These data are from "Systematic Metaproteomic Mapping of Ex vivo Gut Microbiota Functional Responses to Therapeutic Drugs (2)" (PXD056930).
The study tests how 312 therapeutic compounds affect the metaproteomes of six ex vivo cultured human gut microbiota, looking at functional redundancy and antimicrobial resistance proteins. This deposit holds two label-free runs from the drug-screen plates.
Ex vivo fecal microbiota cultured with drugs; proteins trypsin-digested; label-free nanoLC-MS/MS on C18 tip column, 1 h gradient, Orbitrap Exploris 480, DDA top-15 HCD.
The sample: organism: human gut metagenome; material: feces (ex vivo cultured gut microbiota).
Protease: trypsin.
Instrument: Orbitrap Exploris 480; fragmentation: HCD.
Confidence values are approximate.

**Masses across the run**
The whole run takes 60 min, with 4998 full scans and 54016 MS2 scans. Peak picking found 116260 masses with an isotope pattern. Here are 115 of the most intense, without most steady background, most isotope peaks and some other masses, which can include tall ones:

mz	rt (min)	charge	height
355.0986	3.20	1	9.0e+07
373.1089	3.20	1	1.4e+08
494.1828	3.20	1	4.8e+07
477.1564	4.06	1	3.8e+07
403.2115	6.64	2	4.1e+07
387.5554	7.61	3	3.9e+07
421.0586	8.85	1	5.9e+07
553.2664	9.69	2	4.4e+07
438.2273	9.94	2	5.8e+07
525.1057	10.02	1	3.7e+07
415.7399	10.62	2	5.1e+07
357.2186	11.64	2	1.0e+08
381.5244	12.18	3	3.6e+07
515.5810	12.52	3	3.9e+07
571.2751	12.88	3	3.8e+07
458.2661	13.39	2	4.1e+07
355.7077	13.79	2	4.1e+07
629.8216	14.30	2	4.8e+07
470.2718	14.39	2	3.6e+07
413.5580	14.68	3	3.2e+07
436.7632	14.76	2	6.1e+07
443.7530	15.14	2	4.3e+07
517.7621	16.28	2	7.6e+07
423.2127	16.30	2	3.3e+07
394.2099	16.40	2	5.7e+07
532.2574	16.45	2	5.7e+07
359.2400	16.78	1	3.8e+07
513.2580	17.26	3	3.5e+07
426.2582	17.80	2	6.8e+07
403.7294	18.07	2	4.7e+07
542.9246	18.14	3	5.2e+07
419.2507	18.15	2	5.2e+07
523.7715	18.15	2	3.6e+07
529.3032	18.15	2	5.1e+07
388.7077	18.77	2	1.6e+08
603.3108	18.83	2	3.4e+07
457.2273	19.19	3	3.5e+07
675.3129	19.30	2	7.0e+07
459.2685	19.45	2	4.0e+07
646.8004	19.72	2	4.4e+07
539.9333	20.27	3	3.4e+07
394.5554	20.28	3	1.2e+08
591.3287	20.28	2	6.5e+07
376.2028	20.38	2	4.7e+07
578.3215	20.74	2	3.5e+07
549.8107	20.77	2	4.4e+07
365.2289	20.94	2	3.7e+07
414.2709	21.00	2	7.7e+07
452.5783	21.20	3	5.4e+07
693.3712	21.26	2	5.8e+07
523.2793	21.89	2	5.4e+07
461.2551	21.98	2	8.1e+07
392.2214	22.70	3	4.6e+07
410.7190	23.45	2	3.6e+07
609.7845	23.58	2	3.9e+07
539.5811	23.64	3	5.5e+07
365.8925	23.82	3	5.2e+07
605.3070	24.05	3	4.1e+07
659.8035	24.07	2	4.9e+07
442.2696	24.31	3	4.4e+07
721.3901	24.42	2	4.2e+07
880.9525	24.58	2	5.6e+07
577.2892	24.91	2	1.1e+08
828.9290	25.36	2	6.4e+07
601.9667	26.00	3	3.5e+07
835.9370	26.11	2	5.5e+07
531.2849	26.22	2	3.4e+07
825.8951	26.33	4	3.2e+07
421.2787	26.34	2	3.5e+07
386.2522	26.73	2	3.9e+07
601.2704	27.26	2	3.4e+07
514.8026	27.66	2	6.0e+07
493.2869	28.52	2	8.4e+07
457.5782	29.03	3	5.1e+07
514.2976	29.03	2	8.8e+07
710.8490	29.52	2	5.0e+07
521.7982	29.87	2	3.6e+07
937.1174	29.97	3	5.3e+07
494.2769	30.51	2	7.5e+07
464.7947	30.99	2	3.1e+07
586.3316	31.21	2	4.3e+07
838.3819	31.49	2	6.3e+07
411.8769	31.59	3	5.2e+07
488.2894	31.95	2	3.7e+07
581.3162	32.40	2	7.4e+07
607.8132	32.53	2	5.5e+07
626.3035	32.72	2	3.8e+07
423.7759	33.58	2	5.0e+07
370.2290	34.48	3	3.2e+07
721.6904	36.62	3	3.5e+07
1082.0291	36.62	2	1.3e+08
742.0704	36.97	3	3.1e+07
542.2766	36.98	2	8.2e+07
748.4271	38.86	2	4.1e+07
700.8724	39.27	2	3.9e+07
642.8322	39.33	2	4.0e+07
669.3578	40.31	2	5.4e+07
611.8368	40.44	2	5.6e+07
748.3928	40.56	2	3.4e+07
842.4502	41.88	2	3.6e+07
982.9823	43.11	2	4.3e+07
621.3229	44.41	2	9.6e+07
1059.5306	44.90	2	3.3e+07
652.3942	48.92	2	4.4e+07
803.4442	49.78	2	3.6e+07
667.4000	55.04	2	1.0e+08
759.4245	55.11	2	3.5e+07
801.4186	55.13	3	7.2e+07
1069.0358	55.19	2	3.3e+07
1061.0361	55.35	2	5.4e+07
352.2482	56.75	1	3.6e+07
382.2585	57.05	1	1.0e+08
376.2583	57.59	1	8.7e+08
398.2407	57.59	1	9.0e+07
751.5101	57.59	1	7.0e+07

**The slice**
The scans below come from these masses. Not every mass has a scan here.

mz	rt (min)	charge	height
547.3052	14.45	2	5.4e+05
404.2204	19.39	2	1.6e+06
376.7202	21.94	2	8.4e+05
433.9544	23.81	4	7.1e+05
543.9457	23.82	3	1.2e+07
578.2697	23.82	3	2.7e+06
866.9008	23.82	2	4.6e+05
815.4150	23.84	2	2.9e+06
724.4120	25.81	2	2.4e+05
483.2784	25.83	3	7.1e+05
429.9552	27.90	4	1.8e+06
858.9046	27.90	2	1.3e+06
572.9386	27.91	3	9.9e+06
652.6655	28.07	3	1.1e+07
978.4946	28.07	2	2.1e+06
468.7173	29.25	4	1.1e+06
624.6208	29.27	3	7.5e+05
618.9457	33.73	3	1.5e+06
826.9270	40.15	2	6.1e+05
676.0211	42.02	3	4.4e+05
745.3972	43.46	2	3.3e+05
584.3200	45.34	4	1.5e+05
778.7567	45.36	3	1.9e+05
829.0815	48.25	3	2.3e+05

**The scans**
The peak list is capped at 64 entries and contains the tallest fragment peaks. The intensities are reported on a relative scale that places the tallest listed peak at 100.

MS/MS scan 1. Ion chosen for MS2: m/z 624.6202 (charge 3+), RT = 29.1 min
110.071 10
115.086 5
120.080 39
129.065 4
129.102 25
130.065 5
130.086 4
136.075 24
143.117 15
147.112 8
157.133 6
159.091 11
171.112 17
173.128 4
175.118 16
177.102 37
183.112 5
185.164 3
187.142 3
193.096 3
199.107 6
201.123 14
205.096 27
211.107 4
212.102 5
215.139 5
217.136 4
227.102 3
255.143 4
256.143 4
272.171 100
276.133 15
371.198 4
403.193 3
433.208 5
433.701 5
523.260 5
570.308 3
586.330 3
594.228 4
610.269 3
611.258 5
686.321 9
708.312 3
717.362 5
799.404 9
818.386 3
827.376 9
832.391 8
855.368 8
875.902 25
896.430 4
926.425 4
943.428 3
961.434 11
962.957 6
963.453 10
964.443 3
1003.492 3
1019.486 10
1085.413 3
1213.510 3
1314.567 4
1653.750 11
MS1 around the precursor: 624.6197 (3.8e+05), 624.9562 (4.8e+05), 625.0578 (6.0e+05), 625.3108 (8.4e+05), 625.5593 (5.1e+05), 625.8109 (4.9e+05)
Matched peaks: y1 +K at 147.112, y3 +SH at 371.198, y6 +FAQ at 717.362, y7 +D at 832.391, y8 +E at 961.434, y1-18 at 129.102, y1-17 at 130.086, y3-18^2 at 177.102, y8-18 at 943.428, b5-18 at 610.269, b5-17 at 611.258, b6-17 at 708.312, Imm-H at 110.071, Imm-F at 120.080, Imm-W at 159.091
ID: QC[Carbamidomethyl]KPNPWEDFAQSHK
Conf.: 0.90
Not ruled out: none found

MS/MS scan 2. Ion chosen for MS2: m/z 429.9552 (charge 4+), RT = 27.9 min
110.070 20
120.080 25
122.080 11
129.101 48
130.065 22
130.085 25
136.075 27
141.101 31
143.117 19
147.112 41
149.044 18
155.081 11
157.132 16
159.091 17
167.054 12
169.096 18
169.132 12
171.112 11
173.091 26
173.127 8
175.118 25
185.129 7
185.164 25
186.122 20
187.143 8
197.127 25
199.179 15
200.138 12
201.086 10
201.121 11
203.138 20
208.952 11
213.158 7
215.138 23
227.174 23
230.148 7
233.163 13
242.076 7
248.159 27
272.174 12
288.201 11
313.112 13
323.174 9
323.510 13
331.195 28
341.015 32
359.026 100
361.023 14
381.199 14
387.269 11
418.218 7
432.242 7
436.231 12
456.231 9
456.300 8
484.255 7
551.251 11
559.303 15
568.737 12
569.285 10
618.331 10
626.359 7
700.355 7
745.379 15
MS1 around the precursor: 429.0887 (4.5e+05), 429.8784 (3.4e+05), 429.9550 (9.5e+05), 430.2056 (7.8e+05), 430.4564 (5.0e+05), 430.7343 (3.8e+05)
Matched peaks: y1 +K at 147.112, y2 +T at 248.159, b2 +AE at 201.086, y1-18 at 129.101, y1-17 at 130.085, y2-18 at 230.148, a2 at 173.091, Imm-H at 110.070, Imm-W at 159.091
ID: AELDHDRDWSMITK
Conf.: 0.60
Not ruled out: none found

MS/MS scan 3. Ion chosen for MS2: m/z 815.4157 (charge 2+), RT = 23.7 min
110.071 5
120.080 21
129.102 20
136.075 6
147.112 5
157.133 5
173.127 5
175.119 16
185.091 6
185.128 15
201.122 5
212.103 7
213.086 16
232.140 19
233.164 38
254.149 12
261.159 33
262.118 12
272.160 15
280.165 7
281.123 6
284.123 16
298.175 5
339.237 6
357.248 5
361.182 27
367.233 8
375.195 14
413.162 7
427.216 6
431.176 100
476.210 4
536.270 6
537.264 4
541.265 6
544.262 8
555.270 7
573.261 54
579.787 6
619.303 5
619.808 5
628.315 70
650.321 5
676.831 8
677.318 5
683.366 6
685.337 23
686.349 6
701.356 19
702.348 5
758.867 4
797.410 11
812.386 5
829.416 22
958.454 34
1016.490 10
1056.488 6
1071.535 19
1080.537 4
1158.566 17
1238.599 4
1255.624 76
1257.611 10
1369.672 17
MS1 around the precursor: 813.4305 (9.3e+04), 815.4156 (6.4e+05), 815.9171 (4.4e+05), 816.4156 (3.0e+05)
Matched peaks: y1 +R at 175.119, y2 +G at 232.140, y3 +E at 361.182, y4 +D at 476.210, y5 +P at 573.261, y6 +K at 701.356, y7 +Q at 829.416, y8 +E at 958.454, y9 +L at 1071.535, y9^2 at 536.270, y10 +S at 1158.566, y10^2 at 579.787, y11 +P at 1255.624, y11^2 at 628.315, y12 +N at 1369.672, y12^2 at 685.337, y13^2 +F at 758.867, b2 +LF at 261.159, y7-17 at 812.386, y11-17 at 1238.599, y11-17^2 at 619.808, y12-17^2 at 676.831, a2 at 233.164, int SL-28 at 173.127, int PS at 185.091, int SL at 201.122, int NP at 212.103, int PD at 213.086, int FN at 262.118, int PSL-18 at 280.165, int PSL at 298.175, int PSLE at 427.216, int PSLEQK at 683.366, Imm-F at 120.080
ID: LFNPSLEQKPDEGR
Conf.: 0.99
Not ruled out: none found

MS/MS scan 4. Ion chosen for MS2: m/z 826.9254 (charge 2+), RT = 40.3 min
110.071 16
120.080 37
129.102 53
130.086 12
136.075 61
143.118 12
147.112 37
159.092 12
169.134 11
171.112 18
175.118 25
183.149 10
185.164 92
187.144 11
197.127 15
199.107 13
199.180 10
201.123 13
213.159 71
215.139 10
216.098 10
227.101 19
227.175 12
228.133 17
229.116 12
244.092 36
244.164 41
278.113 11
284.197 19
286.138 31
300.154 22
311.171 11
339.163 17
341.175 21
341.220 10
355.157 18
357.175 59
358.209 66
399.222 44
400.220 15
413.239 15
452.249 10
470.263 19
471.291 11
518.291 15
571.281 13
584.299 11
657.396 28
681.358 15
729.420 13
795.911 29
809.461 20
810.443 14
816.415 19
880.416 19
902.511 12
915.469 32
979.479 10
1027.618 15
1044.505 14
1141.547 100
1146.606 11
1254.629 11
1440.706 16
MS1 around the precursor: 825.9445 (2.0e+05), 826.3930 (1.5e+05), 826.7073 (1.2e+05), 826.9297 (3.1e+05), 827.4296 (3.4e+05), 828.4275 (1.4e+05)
Matched peaks: y1 +K at 147.112, y5 at 518.291, y6 +Y at 681.358, y8 +SF at 915.469, y9 +E at 1044.505, y10 +P at 1141.547, y10^2 at 571.281, y11 +L at 1254.629, y13 +AD at 1440.706, b2 +LV at 213.159, b3 +A at 284.197, b4 +D at 399.222, y1-18 at 129.102, y1-17 at 130.086, y2-17 at 201.123, y4-17 at 400.220, a2 at 185.164, int VA-28 at 143.118, int VA at 171.112, int PE-28 at 199.107, int PE at 227.101, int DL at 229.116, int VAD at 286.138, int ADL at 300.154, Imm-F at 120.080, Imm-Y at 136.075
ID: LVADLPESFYTQAAK
Conf.: 0.99
Not ruled out: none found

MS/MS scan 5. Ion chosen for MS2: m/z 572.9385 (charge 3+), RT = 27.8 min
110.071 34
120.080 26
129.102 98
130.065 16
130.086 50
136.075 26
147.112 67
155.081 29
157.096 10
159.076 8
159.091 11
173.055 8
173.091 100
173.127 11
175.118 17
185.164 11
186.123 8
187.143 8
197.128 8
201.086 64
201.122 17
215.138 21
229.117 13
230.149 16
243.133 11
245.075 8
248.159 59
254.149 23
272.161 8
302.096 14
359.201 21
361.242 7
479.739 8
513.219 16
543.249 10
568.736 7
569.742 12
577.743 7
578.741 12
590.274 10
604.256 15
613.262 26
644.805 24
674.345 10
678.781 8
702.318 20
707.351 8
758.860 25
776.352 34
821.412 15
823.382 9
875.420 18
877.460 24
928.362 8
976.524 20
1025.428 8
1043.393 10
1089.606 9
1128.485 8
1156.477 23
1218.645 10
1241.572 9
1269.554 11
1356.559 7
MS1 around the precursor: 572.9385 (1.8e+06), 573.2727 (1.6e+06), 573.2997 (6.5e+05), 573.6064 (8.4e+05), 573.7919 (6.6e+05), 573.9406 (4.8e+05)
Matched peaks: y1 +K at 147.112, y2 +T at 248.159, y3 +I at 361.242, y10^2 at 644.805, y11^2 +D at 702.318, y12^2 +L at 758.860, y13^2 +E at 823.382, b2 +AE at 201.086, b9^2 at 569.742, b10^2 +S at 613.262, b11 +M at 1356.559, b11^2 at 678.781, y1-18 at 129.102, y1-17 at 130.086, y2-18 at 230.149, b10-18^2 at 604.256, a2 at 173.091, int IT-28 at 187.143, int IT-18 at 197.128, int LD-28 at 201.122, int IT at 215.138, int LD at 229.117, int EL at 243.133, Imm-H at 110.071, Imm-W at 159.091
ID: AELDHDRDWSMITK
Conf.: 0.99
Not ruled out: none found
Another precursor seems to contribute: ASLVWDEAQK (2+, m/z 573.79): b2 at 159.076, b3 at 272.161, y5 at 590.274, y6 at 776.352, y7 at 875.420

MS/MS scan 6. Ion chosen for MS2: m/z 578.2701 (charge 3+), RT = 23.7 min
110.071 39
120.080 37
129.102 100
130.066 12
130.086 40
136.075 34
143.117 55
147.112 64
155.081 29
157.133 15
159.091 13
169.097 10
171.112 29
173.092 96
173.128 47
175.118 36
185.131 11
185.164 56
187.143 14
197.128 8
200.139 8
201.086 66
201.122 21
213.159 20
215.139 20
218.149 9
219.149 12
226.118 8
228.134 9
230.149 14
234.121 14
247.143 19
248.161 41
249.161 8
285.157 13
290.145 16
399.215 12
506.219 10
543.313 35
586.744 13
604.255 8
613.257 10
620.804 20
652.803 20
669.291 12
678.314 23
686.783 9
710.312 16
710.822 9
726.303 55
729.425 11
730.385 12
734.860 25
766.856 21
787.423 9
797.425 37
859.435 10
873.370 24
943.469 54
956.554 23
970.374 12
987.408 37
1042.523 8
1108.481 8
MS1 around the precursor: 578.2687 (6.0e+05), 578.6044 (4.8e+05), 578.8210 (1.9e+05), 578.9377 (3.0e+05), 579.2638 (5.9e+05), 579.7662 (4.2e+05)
Relative to scan 5, this peptide measures about 15.99 Da heavier. Shared peaks include scan 5's b2, b10^2, y1 and y2. Shifted by that mass, divided by the ion's charge: that scan's b11^2 to 686.783, y10^2 to 652.803, y11^2 to 710.312, y12^2 to 766.856.
Matched peaks: y1 +K at 147.112, y2 +T at 248.161, y10^2 at 652.803, y11^2 +D at 710.312, y12^2 +L at 766.856, b2 +AE at 201.086, b10^2 at 613.257, b11^2 +M[Oxidation] at 686.783, y1-18 at 129.102, y1-17 at 130.086, y2-18 at 230.149, y10-64^2 at 620.804, y11-64^2 at 678.314, y12-64^2 at 734.860, b10-18^2 at 604.255, a2 at 173.092, Imm-H at 110.071, Imm-W at 159.091
ID: AELDHDRDWSM[Oxidation]ITK
Conf.: 0.99
Not ruled out: none found
Another precursor seems to contribute: AVNFGYTDDR (2+, m/z 579.26): b2 at 171.112, y1 at 175.118, b3 at 285.157, y2 at 290.145, y4 at 506.219, y6 at 726.303, y7 at 873.370, y8 at 987.408

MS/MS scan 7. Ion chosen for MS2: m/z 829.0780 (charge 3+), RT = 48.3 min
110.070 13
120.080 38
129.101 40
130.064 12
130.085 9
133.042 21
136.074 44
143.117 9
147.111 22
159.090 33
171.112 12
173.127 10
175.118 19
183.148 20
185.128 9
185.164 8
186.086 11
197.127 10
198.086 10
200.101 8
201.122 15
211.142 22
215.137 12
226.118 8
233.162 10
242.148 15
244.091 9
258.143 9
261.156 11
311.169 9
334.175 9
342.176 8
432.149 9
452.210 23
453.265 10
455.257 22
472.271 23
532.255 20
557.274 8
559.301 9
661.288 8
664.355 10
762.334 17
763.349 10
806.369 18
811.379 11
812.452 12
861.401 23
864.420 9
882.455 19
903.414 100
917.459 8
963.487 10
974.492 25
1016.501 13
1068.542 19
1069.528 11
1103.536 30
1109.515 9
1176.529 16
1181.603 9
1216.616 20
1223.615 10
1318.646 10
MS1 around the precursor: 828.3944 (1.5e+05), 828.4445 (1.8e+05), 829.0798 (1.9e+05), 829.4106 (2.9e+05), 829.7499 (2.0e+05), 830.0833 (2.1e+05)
Matched peaks: y1 +K at 147.111, y4 +PVE at 472.271, y5 +S at 559.301, y7 +SC[Carbamidomethyl] at 806.369, y8 +P at 903.414, y8^2 at 452.210, y9 +L at 1016.501, y10 +C[Carbamidomethyl] at 1176.529, b2 +IG at 171.112, b3 +A at 242.148, b5 +NV at 455.257, b9 at 882.455, b10 +W at 1068.542, y1-18 at 129.101, y1-17 at 130.085, y2-18 at 258.143, a2 at 143.117, int GANV at 342.176, int PSC[Carbamidomethyl]S at 432.149, Imm-C(cam) at 133.042, Imm-W at 159.090
ID: IGANVIQADWIQC[Carbamidomethyl]LPSC[Carbamidomethyl]SPVEK
Conf.: 0.99
Not ruled out: none found

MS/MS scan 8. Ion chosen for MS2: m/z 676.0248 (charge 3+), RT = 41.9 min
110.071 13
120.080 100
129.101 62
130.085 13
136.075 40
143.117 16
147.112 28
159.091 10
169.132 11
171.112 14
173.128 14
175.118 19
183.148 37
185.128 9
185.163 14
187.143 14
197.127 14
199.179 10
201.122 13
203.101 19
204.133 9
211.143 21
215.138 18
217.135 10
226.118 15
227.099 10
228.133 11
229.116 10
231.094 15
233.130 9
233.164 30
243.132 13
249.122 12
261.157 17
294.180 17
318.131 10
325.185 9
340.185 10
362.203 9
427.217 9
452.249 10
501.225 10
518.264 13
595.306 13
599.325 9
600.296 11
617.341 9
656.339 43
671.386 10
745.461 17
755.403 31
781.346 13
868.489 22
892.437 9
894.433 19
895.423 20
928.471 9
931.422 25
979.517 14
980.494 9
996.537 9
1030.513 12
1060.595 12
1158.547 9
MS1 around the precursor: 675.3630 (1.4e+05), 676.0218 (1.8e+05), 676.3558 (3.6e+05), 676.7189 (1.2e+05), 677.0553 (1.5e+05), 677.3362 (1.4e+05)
Matched peaks: y1 +K at 147.112, y2 +F at 294.180, y4 +GT at 452.249, y5 +F at 599.325, y6 +G at 656.339, y7 +V at 755.403, y8 +L at 868.489, y9 +Q at 996.537, b2 +TE at 231.094, b3 +S at 318.131, b9 at 931.422, b10 +V at 1030.513, b11 +Q at 1158.547, y1-18 at 129.101, y1-17 at 130.085, y9-17 at 979.517, a2 at 203.101, Imm-F at 120.080
ID: TESLKEGDAVQLVGFGTFK
Conf.: 0.99
Not ruled out: none found

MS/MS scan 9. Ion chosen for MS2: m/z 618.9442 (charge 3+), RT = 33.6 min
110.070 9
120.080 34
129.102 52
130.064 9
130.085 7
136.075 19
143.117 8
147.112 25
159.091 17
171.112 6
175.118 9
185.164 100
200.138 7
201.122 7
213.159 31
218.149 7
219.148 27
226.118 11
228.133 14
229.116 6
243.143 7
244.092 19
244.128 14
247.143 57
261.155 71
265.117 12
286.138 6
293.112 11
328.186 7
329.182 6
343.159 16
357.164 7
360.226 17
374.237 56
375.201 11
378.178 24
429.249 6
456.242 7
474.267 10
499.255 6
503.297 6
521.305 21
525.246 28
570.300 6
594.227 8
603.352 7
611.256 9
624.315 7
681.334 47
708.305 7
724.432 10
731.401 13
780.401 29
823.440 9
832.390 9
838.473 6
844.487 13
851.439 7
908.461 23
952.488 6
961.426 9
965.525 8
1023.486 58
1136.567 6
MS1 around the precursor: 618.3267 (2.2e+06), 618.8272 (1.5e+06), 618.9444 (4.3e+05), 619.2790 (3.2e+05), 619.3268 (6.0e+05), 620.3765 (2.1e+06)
Compared with scan 1, the neutral mass is about 17.03 Da lighter. Recurring here: scan 1's y1, y7 and y8.
Matched peaks: y1 +K at 147.112, y4 +QSH at 499.255, y5 +A at 570.300, y7 +DF at 832.390, y8 +E at 961.426, b5 at 611.256, b6 +P at 708.305, y1-18 at 129.102, y1-17 at 130.085, b5-17 at 594.227, Imm-H at 110.070, Imm-F at 120.080, Imm-W at 159.091
ID: [Gln->pyro-Glu]-QC[Carbamidomethyl]KPNPWEDFAQSHK
Conf.: 0.90
Not ruled out: none found
Another precursor seems to contribute: VLDGAVGVFC[Carbamidomethyl]AK (2+, m/z 618.33): b2 at 213.159, y2 at 218.149, b3 at 328.186, y3 at 378.178, b5 at 456.242, y4 at 525.246, y5 at 624.315, y6 at 681.334, y7 at 780.401, y8 at 851.439, y9 at 908.461, y10 at 1023.486, y11 at 1136.567

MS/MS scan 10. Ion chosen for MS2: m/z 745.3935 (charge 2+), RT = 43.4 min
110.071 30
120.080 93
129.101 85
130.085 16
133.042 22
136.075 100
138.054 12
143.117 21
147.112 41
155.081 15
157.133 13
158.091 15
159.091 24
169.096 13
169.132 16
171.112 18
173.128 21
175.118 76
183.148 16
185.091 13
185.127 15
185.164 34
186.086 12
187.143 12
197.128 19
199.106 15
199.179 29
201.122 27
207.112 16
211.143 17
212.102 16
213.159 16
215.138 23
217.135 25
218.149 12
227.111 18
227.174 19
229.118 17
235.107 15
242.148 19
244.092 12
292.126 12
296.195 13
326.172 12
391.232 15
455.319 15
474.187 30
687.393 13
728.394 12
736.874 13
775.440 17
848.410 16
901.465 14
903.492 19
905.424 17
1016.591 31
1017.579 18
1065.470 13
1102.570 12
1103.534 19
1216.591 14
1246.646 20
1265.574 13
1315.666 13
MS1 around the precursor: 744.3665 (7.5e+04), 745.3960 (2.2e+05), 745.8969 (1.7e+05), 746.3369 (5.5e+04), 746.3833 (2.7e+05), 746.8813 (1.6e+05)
Matched peaks: y1 +R at 175.118, y7 at 775.440, y8 +Q at 903.492, y9 +L at 1016.591, y11 +DD at 1246.646, b4 at 474.187, b10 at 1103.534, b11 +L at 1216.591, b12 +V at 1315.666, y1-17 at 158.091, b2-17 at 227.111, p-17^2 at 736.874
ID: SRDDLQSVMALVR
Conf.: 0.99
Not ruled out: none found

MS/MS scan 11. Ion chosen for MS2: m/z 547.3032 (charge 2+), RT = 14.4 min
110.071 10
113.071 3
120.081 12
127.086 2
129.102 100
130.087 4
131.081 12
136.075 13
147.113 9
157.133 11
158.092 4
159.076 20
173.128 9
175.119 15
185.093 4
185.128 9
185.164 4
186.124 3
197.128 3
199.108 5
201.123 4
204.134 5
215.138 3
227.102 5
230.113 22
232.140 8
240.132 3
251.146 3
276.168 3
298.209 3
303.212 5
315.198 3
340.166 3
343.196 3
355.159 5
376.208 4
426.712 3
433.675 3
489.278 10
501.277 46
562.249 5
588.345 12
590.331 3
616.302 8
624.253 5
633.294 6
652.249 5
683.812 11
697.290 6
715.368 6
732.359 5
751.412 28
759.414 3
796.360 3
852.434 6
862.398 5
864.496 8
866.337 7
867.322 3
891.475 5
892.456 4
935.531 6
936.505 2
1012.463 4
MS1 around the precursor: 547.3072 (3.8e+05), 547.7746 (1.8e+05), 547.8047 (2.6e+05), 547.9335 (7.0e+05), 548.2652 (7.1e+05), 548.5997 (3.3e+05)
Matched peaks: y1 +R at 175.119, y2 +K at 303.212, y4 +GE at 489.278, y5 +V at 588.345, y6 +Y at 751.412, y6^2 at 376.208, y7 +I at 864.496, y8 +A at 935.531, b2 +SA at 159.076, b3 +A at 230.113, b4 +I at 343.196, y1-17 at 158.092, a2 at 131.081, Imm-Y at 136.075
ID: SAAIYVGEKR
Conf.: 0.99
Not ruled out: none found

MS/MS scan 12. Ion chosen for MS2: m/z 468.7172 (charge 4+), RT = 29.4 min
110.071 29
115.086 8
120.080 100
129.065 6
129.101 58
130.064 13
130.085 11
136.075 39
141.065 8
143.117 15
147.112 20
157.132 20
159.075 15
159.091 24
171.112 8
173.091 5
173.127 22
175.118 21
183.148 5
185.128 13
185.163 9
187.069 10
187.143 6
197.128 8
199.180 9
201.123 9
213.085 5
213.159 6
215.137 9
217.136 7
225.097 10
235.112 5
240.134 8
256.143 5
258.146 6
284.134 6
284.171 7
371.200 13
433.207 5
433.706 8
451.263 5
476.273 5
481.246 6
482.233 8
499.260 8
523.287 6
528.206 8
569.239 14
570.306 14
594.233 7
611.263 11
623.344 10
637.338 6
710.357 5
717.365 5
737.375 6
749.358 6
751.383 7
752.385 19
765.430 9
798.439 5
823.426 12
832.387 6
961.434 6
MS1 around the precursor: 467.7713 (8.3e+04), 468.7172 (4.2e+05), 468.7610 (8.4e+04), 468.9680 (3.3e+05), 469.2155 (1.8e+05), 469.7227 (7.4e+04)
The same neutral mass as scan 1, at another charge and at about the same time. Recurring here: that scan's y1, y3, y6, y7 and y8.
Matched peaks: y1 +K at 147.112, y2 +H at 284.171, y3 +S at 371.200, y4 +Q at 499.260, y6 +FA at 717.365, y7 +D at 832.387, y8 +E at 961.434, y1-18 at 129.101, y1-17 at 130.085, y4-18 at 481.246, y4-17 at 482.233, b5-17 at 611.263, b9-18^2 at 569.239, int PWED at 528.206, Imm-H at 110.071, Imm-F at 120.080, Imm-W at 159.091
ID: QC[Carbamidomethyl]KPNPWEDFAQSHK
Conf.: 0.99
Not ruled out: none found

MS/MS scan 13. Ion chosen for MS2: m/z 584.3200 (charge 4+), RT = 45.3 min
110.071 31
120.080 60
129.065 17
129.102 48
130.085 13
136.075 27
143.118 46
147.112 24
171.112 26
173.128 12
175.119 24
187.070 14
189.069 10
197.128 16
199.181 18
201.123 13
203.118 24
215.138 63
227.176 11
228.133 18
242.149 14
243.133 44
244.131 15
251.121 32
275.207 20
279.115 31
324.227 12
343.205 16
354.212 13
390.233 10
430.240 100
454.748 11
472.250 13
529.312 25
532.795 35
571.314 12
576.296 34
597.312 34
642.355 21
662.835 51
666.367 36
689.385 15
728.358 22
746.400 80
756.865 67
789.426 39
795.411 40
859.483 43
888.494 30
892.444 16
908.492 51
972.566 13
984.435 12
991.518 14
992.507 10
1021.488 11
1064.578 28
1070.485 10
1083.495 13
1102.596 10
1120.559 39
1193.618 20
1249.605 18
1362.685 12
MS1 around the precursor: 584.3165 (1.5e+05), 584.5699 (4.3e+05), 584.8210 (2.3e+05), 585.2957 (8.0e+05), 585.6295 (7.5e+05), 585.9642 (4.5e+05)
Matched peaks: y1 +K at 147.112, y2 +K at 275.207, y3 +D at 390.233, y5 +GE at 576.296, y6 +L at 689.385, y7 +G at 746.400, y8 +L at 859.483, y9 +I at 972.566, b2 +IE at 243.133, b13 at 1362.685, b18^2 at 908.492, y1-18 at 129.102, y1-17 at 130.085, a2 at 215.138, int GLG at 228.133, Imm-H at 110.071
ID: IEAGIIHVGDEVEILGLGEDKK
Conf.: 0.90
Not ruled out: none found
Another precursor seems to contribute: AGLGMMEGVLEHVPSAR (3+, m/z 585.29): b2 at 129.065, y1 at 175.119, b3 at 242.149, y4 at 430.240, y6 at 666.367, y7 at 795.411, y10 at 1064.578, y11 at 1193.618

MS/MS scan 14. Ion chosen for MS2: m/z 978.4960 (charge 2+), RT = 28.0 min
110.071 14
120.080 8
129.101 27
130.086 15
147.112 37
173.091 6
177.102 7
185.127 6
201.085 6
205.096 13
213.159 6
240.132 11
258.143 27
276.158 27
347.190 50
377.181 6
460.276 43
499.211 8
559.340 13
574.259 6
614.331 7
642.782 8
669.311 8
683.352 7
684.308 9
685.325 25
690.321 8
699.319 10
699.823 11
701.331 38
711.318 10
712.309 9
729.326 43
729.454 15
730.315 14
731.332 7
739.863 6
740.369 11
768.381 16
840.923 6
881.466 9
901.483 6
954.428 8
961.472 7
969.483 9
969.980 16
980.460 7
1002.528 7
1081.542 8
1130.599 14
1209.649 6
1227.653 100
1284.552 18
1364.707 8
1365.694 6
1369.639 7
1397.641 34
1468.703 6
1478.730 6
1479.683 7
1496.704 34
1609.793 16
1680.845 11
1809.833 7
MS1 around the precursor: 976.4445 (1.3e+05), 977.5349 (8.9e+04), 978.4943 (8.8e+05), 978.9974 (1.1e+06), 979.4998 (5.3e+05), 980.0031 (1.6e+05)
Matched peaks: y1 +K at 147.112, y2 +E at 276.158, y3 +A at 347.190, y4 +L at 460.276, y5 +V at 559.340, y7 +GL at 729.454, y9 +GD at 901.483, y10 +T at 1002.528, y12 +GA at 1130.599, y13 +P at 1227.653, y13^2 at 614.331, y14 +H at 1364.707, y15 +N at 1478.730, b2 +GF at 205.096, b4 +AT at 377.181, b7 +TNH at 729.326, b10 +PGA at 954.428, b14 at 1284.552, b14^2 at 642.782, b15 +L at 1397.641, b15^2 at 699.319, b16 +V at 1496.704, b17 +L at 1609.793, b18 +A at 1680.845, b18^2 at 840.923, y1-18 at 129.101, y1-17 at 130.086, y2-18 at 258.143, y13-18 at 1209.649, b6-18 at 574.259, b7-18 at 711.318, b7-17 at 712.309, b15-18^2 at 690.321, b16-17 at 1479.683, b16-18^2 at 739.863, a2 at 177.102, a7 at 701.331, a15 at 1369.639, a16 at 1468.703, p-18^2 at 969.483, p-17^2 at 969.980, int AT at 173.091, int LA at 185.127, int AE at 201.085, int LV at 213.159, int PGATGD at 499.211, Imm-H at 110.071, Imm-F at 120.080, b15^2 M+1 at 699.823
ID: GFATTNHPGATGDGLVLAEK
Conf.: 0.99
Not ruled out: none found

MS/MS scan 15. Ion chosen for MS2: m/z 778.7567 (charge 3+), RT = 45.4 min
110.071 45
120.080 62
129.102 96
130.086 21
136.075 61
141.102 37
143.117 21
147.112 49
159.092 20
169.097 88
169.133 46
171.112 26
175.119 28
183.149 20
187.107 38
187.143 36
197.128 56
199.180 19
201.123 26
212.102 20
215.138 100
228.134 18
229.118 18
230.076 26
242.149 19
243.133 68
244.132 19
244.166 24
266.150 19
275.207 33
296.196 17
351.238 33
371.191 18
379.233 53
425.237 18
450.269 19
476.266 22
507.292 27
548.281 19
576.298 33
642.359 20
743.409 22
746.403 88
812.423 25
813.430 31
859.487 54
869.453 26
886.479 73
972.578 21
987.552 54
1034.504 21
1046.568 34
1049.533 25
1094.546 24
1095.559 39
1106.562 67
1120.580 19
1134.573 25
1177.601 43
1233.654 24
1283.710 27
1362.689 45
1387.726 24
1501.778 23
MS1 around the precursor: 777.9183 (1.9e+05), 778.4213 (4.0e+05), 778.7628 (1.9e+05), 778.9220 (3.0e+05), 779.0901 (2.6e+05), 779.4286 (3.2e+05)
Same neutral mass as scan 13, in a different charge state and at about the same time. Recurring here: that scan's b2, b13, y1, y2, y5, y7, y8 and y9.
Matched peaks: y1 +K at 147.112, y2 +K at 275.207, y5 +GED at 576.298, y7 +GL at 746.403, y8 +L at 859.487, y9 +I at 972.578, y14 at 1501.778, y16^2 +HV at 869.453, y20^2 at 1046.568, b2 +IE at 243.133, b4 +AG at 371.191, b11 at 1134.573, b12 +V at 1233.654, b13 +E at 1362.689, y1-18 at 129.102, y1-17 at 130.086, y3-17^2 at 187.107, a2 at 215.138, int GLG at 228.134, int AGI at 242.149, Imm-H at 110.071
ID: IEAGIIHVGDEVEILGLGEDKK
Conf.: 0.99
Not ruled out: none found

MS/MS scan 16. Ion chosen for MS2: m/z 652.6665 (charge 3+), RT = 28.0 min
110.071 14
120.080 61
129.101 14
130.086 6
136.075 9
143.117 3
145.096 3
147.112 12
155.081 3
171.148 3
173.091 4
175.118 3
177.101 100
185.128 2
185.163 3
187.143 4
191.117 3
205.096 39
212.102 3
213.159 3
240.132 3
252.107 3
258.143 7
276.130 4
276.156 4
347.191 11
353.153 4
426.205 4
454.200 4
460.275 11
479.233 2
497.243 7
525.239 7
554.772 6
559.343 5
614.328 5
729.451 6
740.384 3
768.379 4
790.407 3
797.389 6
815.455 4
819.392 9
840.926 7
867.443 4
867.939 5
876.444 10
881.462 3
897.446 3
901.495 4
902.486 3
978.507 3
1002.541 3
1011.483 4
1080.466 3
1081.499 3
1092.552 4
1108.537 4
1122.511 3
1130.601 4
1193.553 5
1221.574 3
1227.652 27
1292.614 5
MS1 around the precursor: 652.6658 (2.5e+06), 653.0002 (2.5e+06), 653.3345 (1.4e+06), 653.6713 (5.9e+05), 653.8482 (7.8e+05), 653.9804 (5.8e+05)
The same neutral mass as scan 14, at another charge and at about the same time. Recurring here: scan 14's y4, y5, y7, y9, y10, y12, y13 and y13^2.
Matched peaks: y1 +K at 147.112, y2 +E at 276.156, y3 +A at 347.191, y4 +L at 460.275, y5 +V at 559.343, y7 +GL at 729.451, y9 +GD at 901.495, y10 +T at 1002.541, y12 +GA at 1130.601, y13 +P at 1227.652, y13^2 at 614.328, y16^2 +TNH at 790.407, y18^2 +AT at 876.444, b2 +GF at 205.096, b3 +A at 276.130, y1-18 at 129.101, y1-17 at 130.086, y2-18 at 258.143, y18-18^2 at 867.443, y18-17^2 at 867.939, a2 at 177.101, int AT-28 at 145.096, int PG at 155.081, int AT at 173.091, int LA at 185.128, int LV-28 at 185.163, int LV at 213.159, int NH at 252.107, int TNH at 353.153, int TTNH at 454.200, Imm-H at 110.071, Imm-F at 120.080
ID: GFATTNHPGATGDGLVLAEK
Conf.: 0.99
Not ruled out: none found

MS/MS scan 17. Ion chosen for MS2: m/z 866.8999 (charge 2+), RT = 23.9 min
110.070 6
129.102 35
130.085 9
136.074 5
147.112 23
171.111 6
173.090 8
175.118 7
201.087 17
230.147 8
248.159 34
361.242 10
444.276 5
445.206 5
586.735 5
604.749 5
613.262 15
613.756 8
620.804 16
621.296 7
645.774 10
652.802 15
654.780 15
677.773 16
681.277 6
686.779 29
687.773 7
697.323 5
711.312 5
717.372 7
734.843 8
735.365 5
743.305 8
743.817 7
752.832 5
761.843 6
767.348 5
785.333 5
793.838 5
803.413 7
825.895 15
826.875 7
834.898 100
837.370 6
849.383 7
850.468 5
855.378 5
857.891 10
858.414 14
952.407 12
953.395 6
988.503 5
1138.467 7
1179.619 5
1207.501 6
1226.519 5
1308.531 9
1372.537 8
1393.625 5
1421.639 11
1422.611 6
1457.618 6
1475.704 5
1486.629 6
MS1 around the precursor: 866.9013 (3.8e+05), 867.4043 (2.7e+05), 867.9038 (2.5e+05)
Same neutral mass as scan 6, in a different charge state and at about the same time. The peaks in common include scan 6's b2, b10^2, b11^2, y1, y2 and y10^2.
Matched peaks: y1 +K at 147.112, y2 +T at 248.159, y3 +I at 361.242, y10^2 at 652.802, b2 +AE at 201.087, b6 at 681.277, b8 +RD at 952.407, b10^2 +WS at 613.262, b11^2 +M[Oxidation] at 686.779, b13^2 +IT at 793.838, y1-18 at 129.102, y1-17 at 130.085, y2-18 at 230.147, y4-64 at 444.276, y10-64^2 at 620.804, b10-18 at 1207.501, b10-17^2 at 604.749, b11-18^2 at 677.773, b12-64 at 1421.639, b13-17^2 at 785.333, a2 at 173.090, p-64^2 at 834.898, p-18^2 at 857.891, Imm-H at 110.070
ID: AELDHDRDWSM[Oxidation]ITK
Conf.: 0.99
Not ruled out: none found

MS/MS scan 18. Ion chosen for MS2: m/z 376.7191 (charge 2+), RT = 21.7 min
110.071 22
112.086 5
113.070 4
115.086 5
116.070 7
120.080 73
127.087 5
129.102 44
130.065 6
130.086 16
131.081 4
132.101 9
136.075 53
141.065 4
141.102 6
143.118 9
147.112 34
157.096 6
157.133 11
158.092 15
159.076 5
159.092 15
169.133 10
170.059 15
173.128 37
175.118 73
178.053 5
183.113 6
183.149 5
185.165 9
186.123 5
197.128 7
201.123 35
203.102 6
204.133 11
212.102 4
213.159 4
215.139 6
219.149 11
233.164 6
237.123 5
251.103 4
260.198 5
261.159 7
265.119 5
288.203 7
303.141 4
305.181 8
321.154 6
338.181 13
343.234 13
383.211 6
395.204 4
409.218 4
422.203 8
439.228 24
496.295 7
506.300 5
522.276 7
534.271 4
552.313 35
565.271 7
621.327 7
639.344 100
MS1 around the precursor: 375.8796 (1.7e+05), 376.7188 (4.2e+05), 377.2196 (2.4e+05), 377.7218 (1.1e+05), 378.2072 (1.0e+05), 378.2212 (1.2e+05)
Matched peaks: no ion series assigned
ID: no confident match

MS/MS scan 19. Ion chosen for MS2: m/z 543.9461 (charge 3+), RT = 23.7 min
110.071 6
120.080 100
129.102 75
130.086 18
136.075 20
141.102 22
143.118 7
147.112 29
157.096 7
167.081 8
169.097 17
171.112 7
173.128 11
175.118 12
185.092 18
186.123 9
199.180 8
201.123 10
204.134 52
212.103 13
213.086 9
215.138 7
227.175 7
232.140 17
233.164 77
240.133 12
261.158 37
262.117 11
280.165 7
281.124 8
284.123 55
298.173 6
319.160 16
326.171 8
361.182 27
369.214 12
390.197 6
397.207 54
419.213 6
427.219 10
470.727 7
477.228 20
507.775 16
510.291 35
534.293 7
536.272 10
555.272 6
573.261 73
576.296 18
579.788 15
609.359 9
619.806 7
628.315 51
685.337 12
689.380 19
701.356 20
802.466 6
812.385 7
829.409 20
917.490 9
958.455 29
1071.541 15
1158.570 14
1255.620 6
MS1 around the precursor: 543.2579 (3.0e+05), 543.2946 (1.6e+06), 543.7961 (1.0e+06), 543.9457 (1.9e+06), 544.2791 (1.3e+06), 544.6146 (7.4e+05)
The same neutral mass as scan 3, in a different charge state and at about the same time. Recurring here: that scan's y8, y9, y9^2, y10, y10^2, y11, y11^2 and y12^2.
Matched peaks: y1 +R at 175.118, y2 +G at 232.140, y3 +E at 361.182, y5 +PD at 573.261, y6 +K at 701.356, y7 +Q at 829.409, y8 +E at 958.455, y9 +L at 1071.541, y9^2 at 536.272, y10 +S at 1158.570, y10^2 at 579.788, y11 +P at 1255.620, y11^2 at 628.315, y11^3 at 419.213, y12^2 +N at 685.337, b2 +LF at 261.158, y7-17 at 812.385, y8-18^2 at 470.727, y11-17^2 at 619.806, a2 at 233.164, int PS-28 at 157.096, int PS-18 at 167.081, int SL-28 at 173.128, int PS at 185.092, int SL at 201.123, int NP at 212.103, int PD at 213.086, int FN at 262.117, int PSL-18 at 280.165, int PSL at 298.173, int PSLE at 427.219, int PSLEQ at 555.272, Imm-F at 120.080
ID: LFNPSLEQKPDEGR
Conf.: 0.99
Not ruled out: none found

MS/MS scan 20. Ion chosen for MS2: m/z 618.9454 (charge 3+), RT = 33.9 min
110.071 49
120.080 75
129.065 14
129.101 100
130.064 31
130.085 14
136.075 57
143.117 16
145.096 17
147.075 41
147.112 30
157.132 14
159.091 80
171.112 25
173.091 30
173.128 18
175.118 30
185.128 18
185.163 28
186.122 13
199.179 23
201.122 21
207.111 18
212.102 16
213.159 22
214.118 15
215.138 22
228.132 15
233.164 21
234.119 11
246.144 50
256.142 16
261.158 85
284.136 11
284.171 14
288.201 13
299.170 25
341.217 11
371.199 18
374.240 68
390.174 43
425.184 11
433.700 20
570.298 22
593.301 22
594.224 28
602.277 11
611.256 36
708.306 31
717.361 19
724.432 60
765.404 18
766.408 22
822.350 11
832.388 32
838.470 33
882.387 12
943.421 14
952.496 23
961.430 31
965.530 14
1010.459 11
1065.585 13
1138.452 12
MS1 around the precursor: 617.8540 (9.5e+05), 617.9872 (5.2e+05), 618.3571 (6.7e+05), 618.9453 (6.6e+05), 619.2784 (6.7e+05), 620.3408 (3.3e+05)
Same precursor as scan 9 and at about the same time. Shared peaks include scan 9's b5, b6, y1, y5, y7 and y8.
Matched peaks: y1 +K at 147.112, y2 +H at 284.171, y3 +S at 371.199, y5 +AQ at 570.298, y6 +F at 717.361, y7 +D at 832.388, y8 +E at 961.430, b5 at 611.256, b6 +P at 708.306, b9 +WED at 1138.452, y1-18 at 129.101, y1-17 at 130.085, y8-18 at 943.421, b5-17 at 594.224, Imm-H at 110.071, Imm-F at 120.080, Imm-W at 159.091
ID: [Gln->pyro-Glu]-QC[Carbamidomethyl]KPNPWEDFAQSHK
Conf.: 0.99
Not ruled out: none found

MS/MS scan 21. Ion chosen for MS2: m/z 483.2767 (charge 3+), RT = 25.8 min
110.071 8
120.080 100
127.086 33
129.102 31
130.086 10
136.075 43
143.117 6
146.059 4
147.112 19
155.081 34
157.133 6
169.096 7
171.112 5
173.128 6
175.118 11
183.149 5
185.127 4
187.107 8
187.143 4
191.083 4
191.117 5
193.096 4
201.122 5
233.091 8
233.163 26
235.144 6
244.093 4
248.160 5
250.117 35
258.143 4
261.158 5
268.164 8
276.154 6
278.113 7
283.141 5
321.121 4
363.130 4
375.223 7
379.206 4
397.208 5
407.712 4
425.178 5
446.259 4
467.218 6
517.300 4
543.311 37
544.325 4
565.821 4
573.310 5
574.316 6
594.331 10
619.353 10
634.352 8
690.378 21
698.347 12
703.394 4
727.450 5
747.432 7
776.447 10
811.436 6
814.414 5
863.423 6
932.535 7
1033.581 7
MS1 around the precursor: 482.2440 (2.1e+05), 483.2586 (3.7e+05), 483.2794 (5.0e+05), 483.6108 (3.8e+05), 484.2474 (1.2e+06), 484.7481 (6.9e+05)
Matched peaks: y1 +K at 147.112, y2 +T at 248.160, y7 at 776.447, y9 +GV at 932.535, y10 +T at 1033.581, y10^2 at 517.300, y11^2 +P at 565.821, y12^2 +G at 594.331, b2 +FL at 261.158, y1-18 at 129.102, y1-17 at 130.086, a2 at 233.163, int TGV at 258.143, int LGP at 268.164, Imm-F at 120.080
ID: FLGPTGVGKTELTK
Conf.: 0.98
Not ruled out: none found

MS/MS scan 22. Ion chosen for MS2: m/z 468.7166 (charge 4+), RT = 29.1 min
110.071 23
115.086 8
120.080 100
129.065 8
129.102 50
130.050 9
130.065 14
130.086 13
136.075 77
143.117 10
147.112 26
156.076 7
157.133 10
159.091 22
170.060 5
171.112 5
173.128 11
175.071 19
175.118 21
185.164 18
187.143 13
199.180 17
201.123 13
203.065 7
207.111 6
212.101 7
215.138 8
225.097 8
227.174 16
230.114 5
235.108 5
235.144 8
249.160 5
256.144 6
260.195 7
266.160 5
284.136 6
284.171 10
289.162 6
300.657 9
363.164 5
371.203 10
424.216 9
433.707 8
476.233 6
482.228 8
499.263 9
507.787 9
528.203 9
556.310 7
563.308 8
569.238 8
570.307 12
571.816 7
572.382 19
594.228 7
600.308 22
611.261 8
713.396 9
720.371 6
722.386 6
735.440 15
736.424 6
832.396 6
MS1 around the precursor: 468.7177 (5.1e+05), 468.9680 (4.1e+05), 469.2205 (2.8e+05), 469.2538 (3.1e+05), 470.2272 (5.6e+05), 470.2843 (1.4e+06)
The same neutral mass as scan 1, at another charge and at about the same time. Shared peaks include scan 1's y1, y3 and y7.
Matched peaks: y1 +K at 147.112, y2 +H at 284.171, y3 +S at 371.203, y4 +Q at 499.263, y5 +A at 570.307, y7 +DF at 832.396, y1-18 at 129.102, y1-17 at 130.086, y2-18 at 266.160, y4-17 at 482.228, b5-17 at 611.261, b9-18^2 at 569.238, Imm-H at 110.071, Imm-F at 120.080, Imm-W at 159.091
ID: QC[Carbamidomethyl]KPNPWEDFAQSHK
Conf.: 0.90
Not ruled out: none found

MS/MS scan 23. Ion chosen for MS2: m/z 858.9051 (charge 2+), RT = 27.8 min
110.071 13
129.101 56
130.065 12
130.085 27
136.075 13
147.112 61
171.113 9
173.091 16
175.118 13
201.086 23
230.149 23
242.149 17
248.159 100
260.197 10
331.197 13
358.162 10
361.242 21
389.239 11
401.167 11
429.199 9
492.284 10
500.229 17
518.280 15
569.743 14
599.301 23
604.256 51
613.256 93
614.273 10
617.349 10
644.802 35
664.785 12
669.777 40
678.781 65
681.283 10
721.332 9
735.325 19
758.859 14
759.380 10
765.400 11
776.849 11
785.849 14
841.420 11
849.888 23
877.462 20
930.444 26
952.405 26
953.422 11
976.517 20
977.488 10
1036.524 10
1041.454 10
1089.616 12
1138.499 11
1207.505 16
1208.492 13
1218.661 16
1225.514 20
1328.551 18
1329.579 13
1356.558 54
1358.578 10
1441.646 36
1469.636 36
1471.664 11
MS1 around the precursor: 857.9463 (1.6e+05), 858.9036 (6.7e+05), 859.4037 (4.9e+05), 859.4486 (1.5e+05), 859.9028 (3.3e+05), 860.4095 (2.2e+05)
The same neutral mass as scan 5, at another charge and at about the same time. The peaks in common include scan 5's b10^2, b11, b11^2, y1, y2, y3, y10^2 and y12^2.
Matched peaks: y1 +K at 147.112, y2 +T at 248.159, y3 +I at 361.242, y4 +M at 492.284, y6 +WS at 765.400, y8 +RD at 1036.524, y10^2 +HD at 644.802, y12^2 +LD at 758.859, b2 +AE at 201.086, b4 +LD at 429.199, b6 +HD at 681.283, b8 +RD at 952.405, b9 +W at 1138.499, b9^2 at 569.743, b10 +S at 1225.514, b10^2 at 613.256, b11 +M at 1356.558, b11^2 at 678.781, b12 +I at 1469.636, b12^2 at 735.325, b13^2 +T at 785.849, y1-18 at 129.101, y1-17 at 130.085, y2-18 at 230.149, b10-18 at 1207.505, b10-17 at 1208.492, b10-18^2 at 604.256, b11-18^2 at 669.777, b13-18^2 at 776.849, a2 at 173.091, a12 at 1441.646, p-18^2 at 849.888, Imm-H at 110.071
ID: AELDHDRDWSMITK
Conf.: 0.99
Not ruled out: none found

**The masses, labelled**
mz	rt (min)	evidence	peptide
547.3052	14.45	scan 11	SAAIYVGEKR
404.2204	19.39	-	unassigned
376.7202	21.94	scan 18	unassigned
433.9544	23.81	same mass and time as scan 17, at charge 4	AELDHDRDWSM[Oxidation]ITK
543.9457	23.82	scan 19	LFNPSLEQKPDEGR
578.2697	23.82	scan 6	AELDHDRDWSM[Oxidation]ITK
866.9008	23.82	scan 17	AELDHDRDWSM[Oxidation]ITK
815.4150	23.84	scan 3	LFNPSLEQKPDEGR
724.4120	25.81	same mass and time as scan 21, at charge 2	FLGPTGVGKTELTK
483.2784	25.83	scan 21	FLGPTGVGKTELTK
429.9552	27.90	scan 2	AELDHDRDWSMITK (uncertain)
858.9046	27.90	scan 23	AELDHDRDWSMITK
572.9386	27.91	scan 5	AELDHDRDWSMITK
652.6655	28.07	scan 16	GFATTNHPGATGDGLVLAEK
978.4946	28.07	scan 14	GFATTNHPGATGDGLVLAEK
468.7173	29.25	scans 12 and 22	QC[Carbamidomethyl]KPNPWEDFAQSHK
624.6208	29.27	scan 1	QC[Carbamidomethyl]KPNPWEDFAQSHK
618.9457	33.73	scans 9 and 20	[Gln->pyro-Glu]-QC[Carbamidomethyl]KPNPWEDFAQSHK
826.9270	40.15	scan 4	LVADLPESFYTQAAK
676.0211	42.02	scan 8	TESLKEGDAVQLVGFGTFK
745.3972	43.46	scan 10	SRDDLQSVMALVR
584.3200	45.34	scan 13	IEAGIIHVGDEVEILGLGEDKK
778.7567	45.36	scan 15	IEAGIIHVGDEVEILGLGEDKK
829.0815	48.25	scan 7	IGANVIQADWIQC[Carbamidomethyl]LPSC[Carbamidomethyl]SPVEK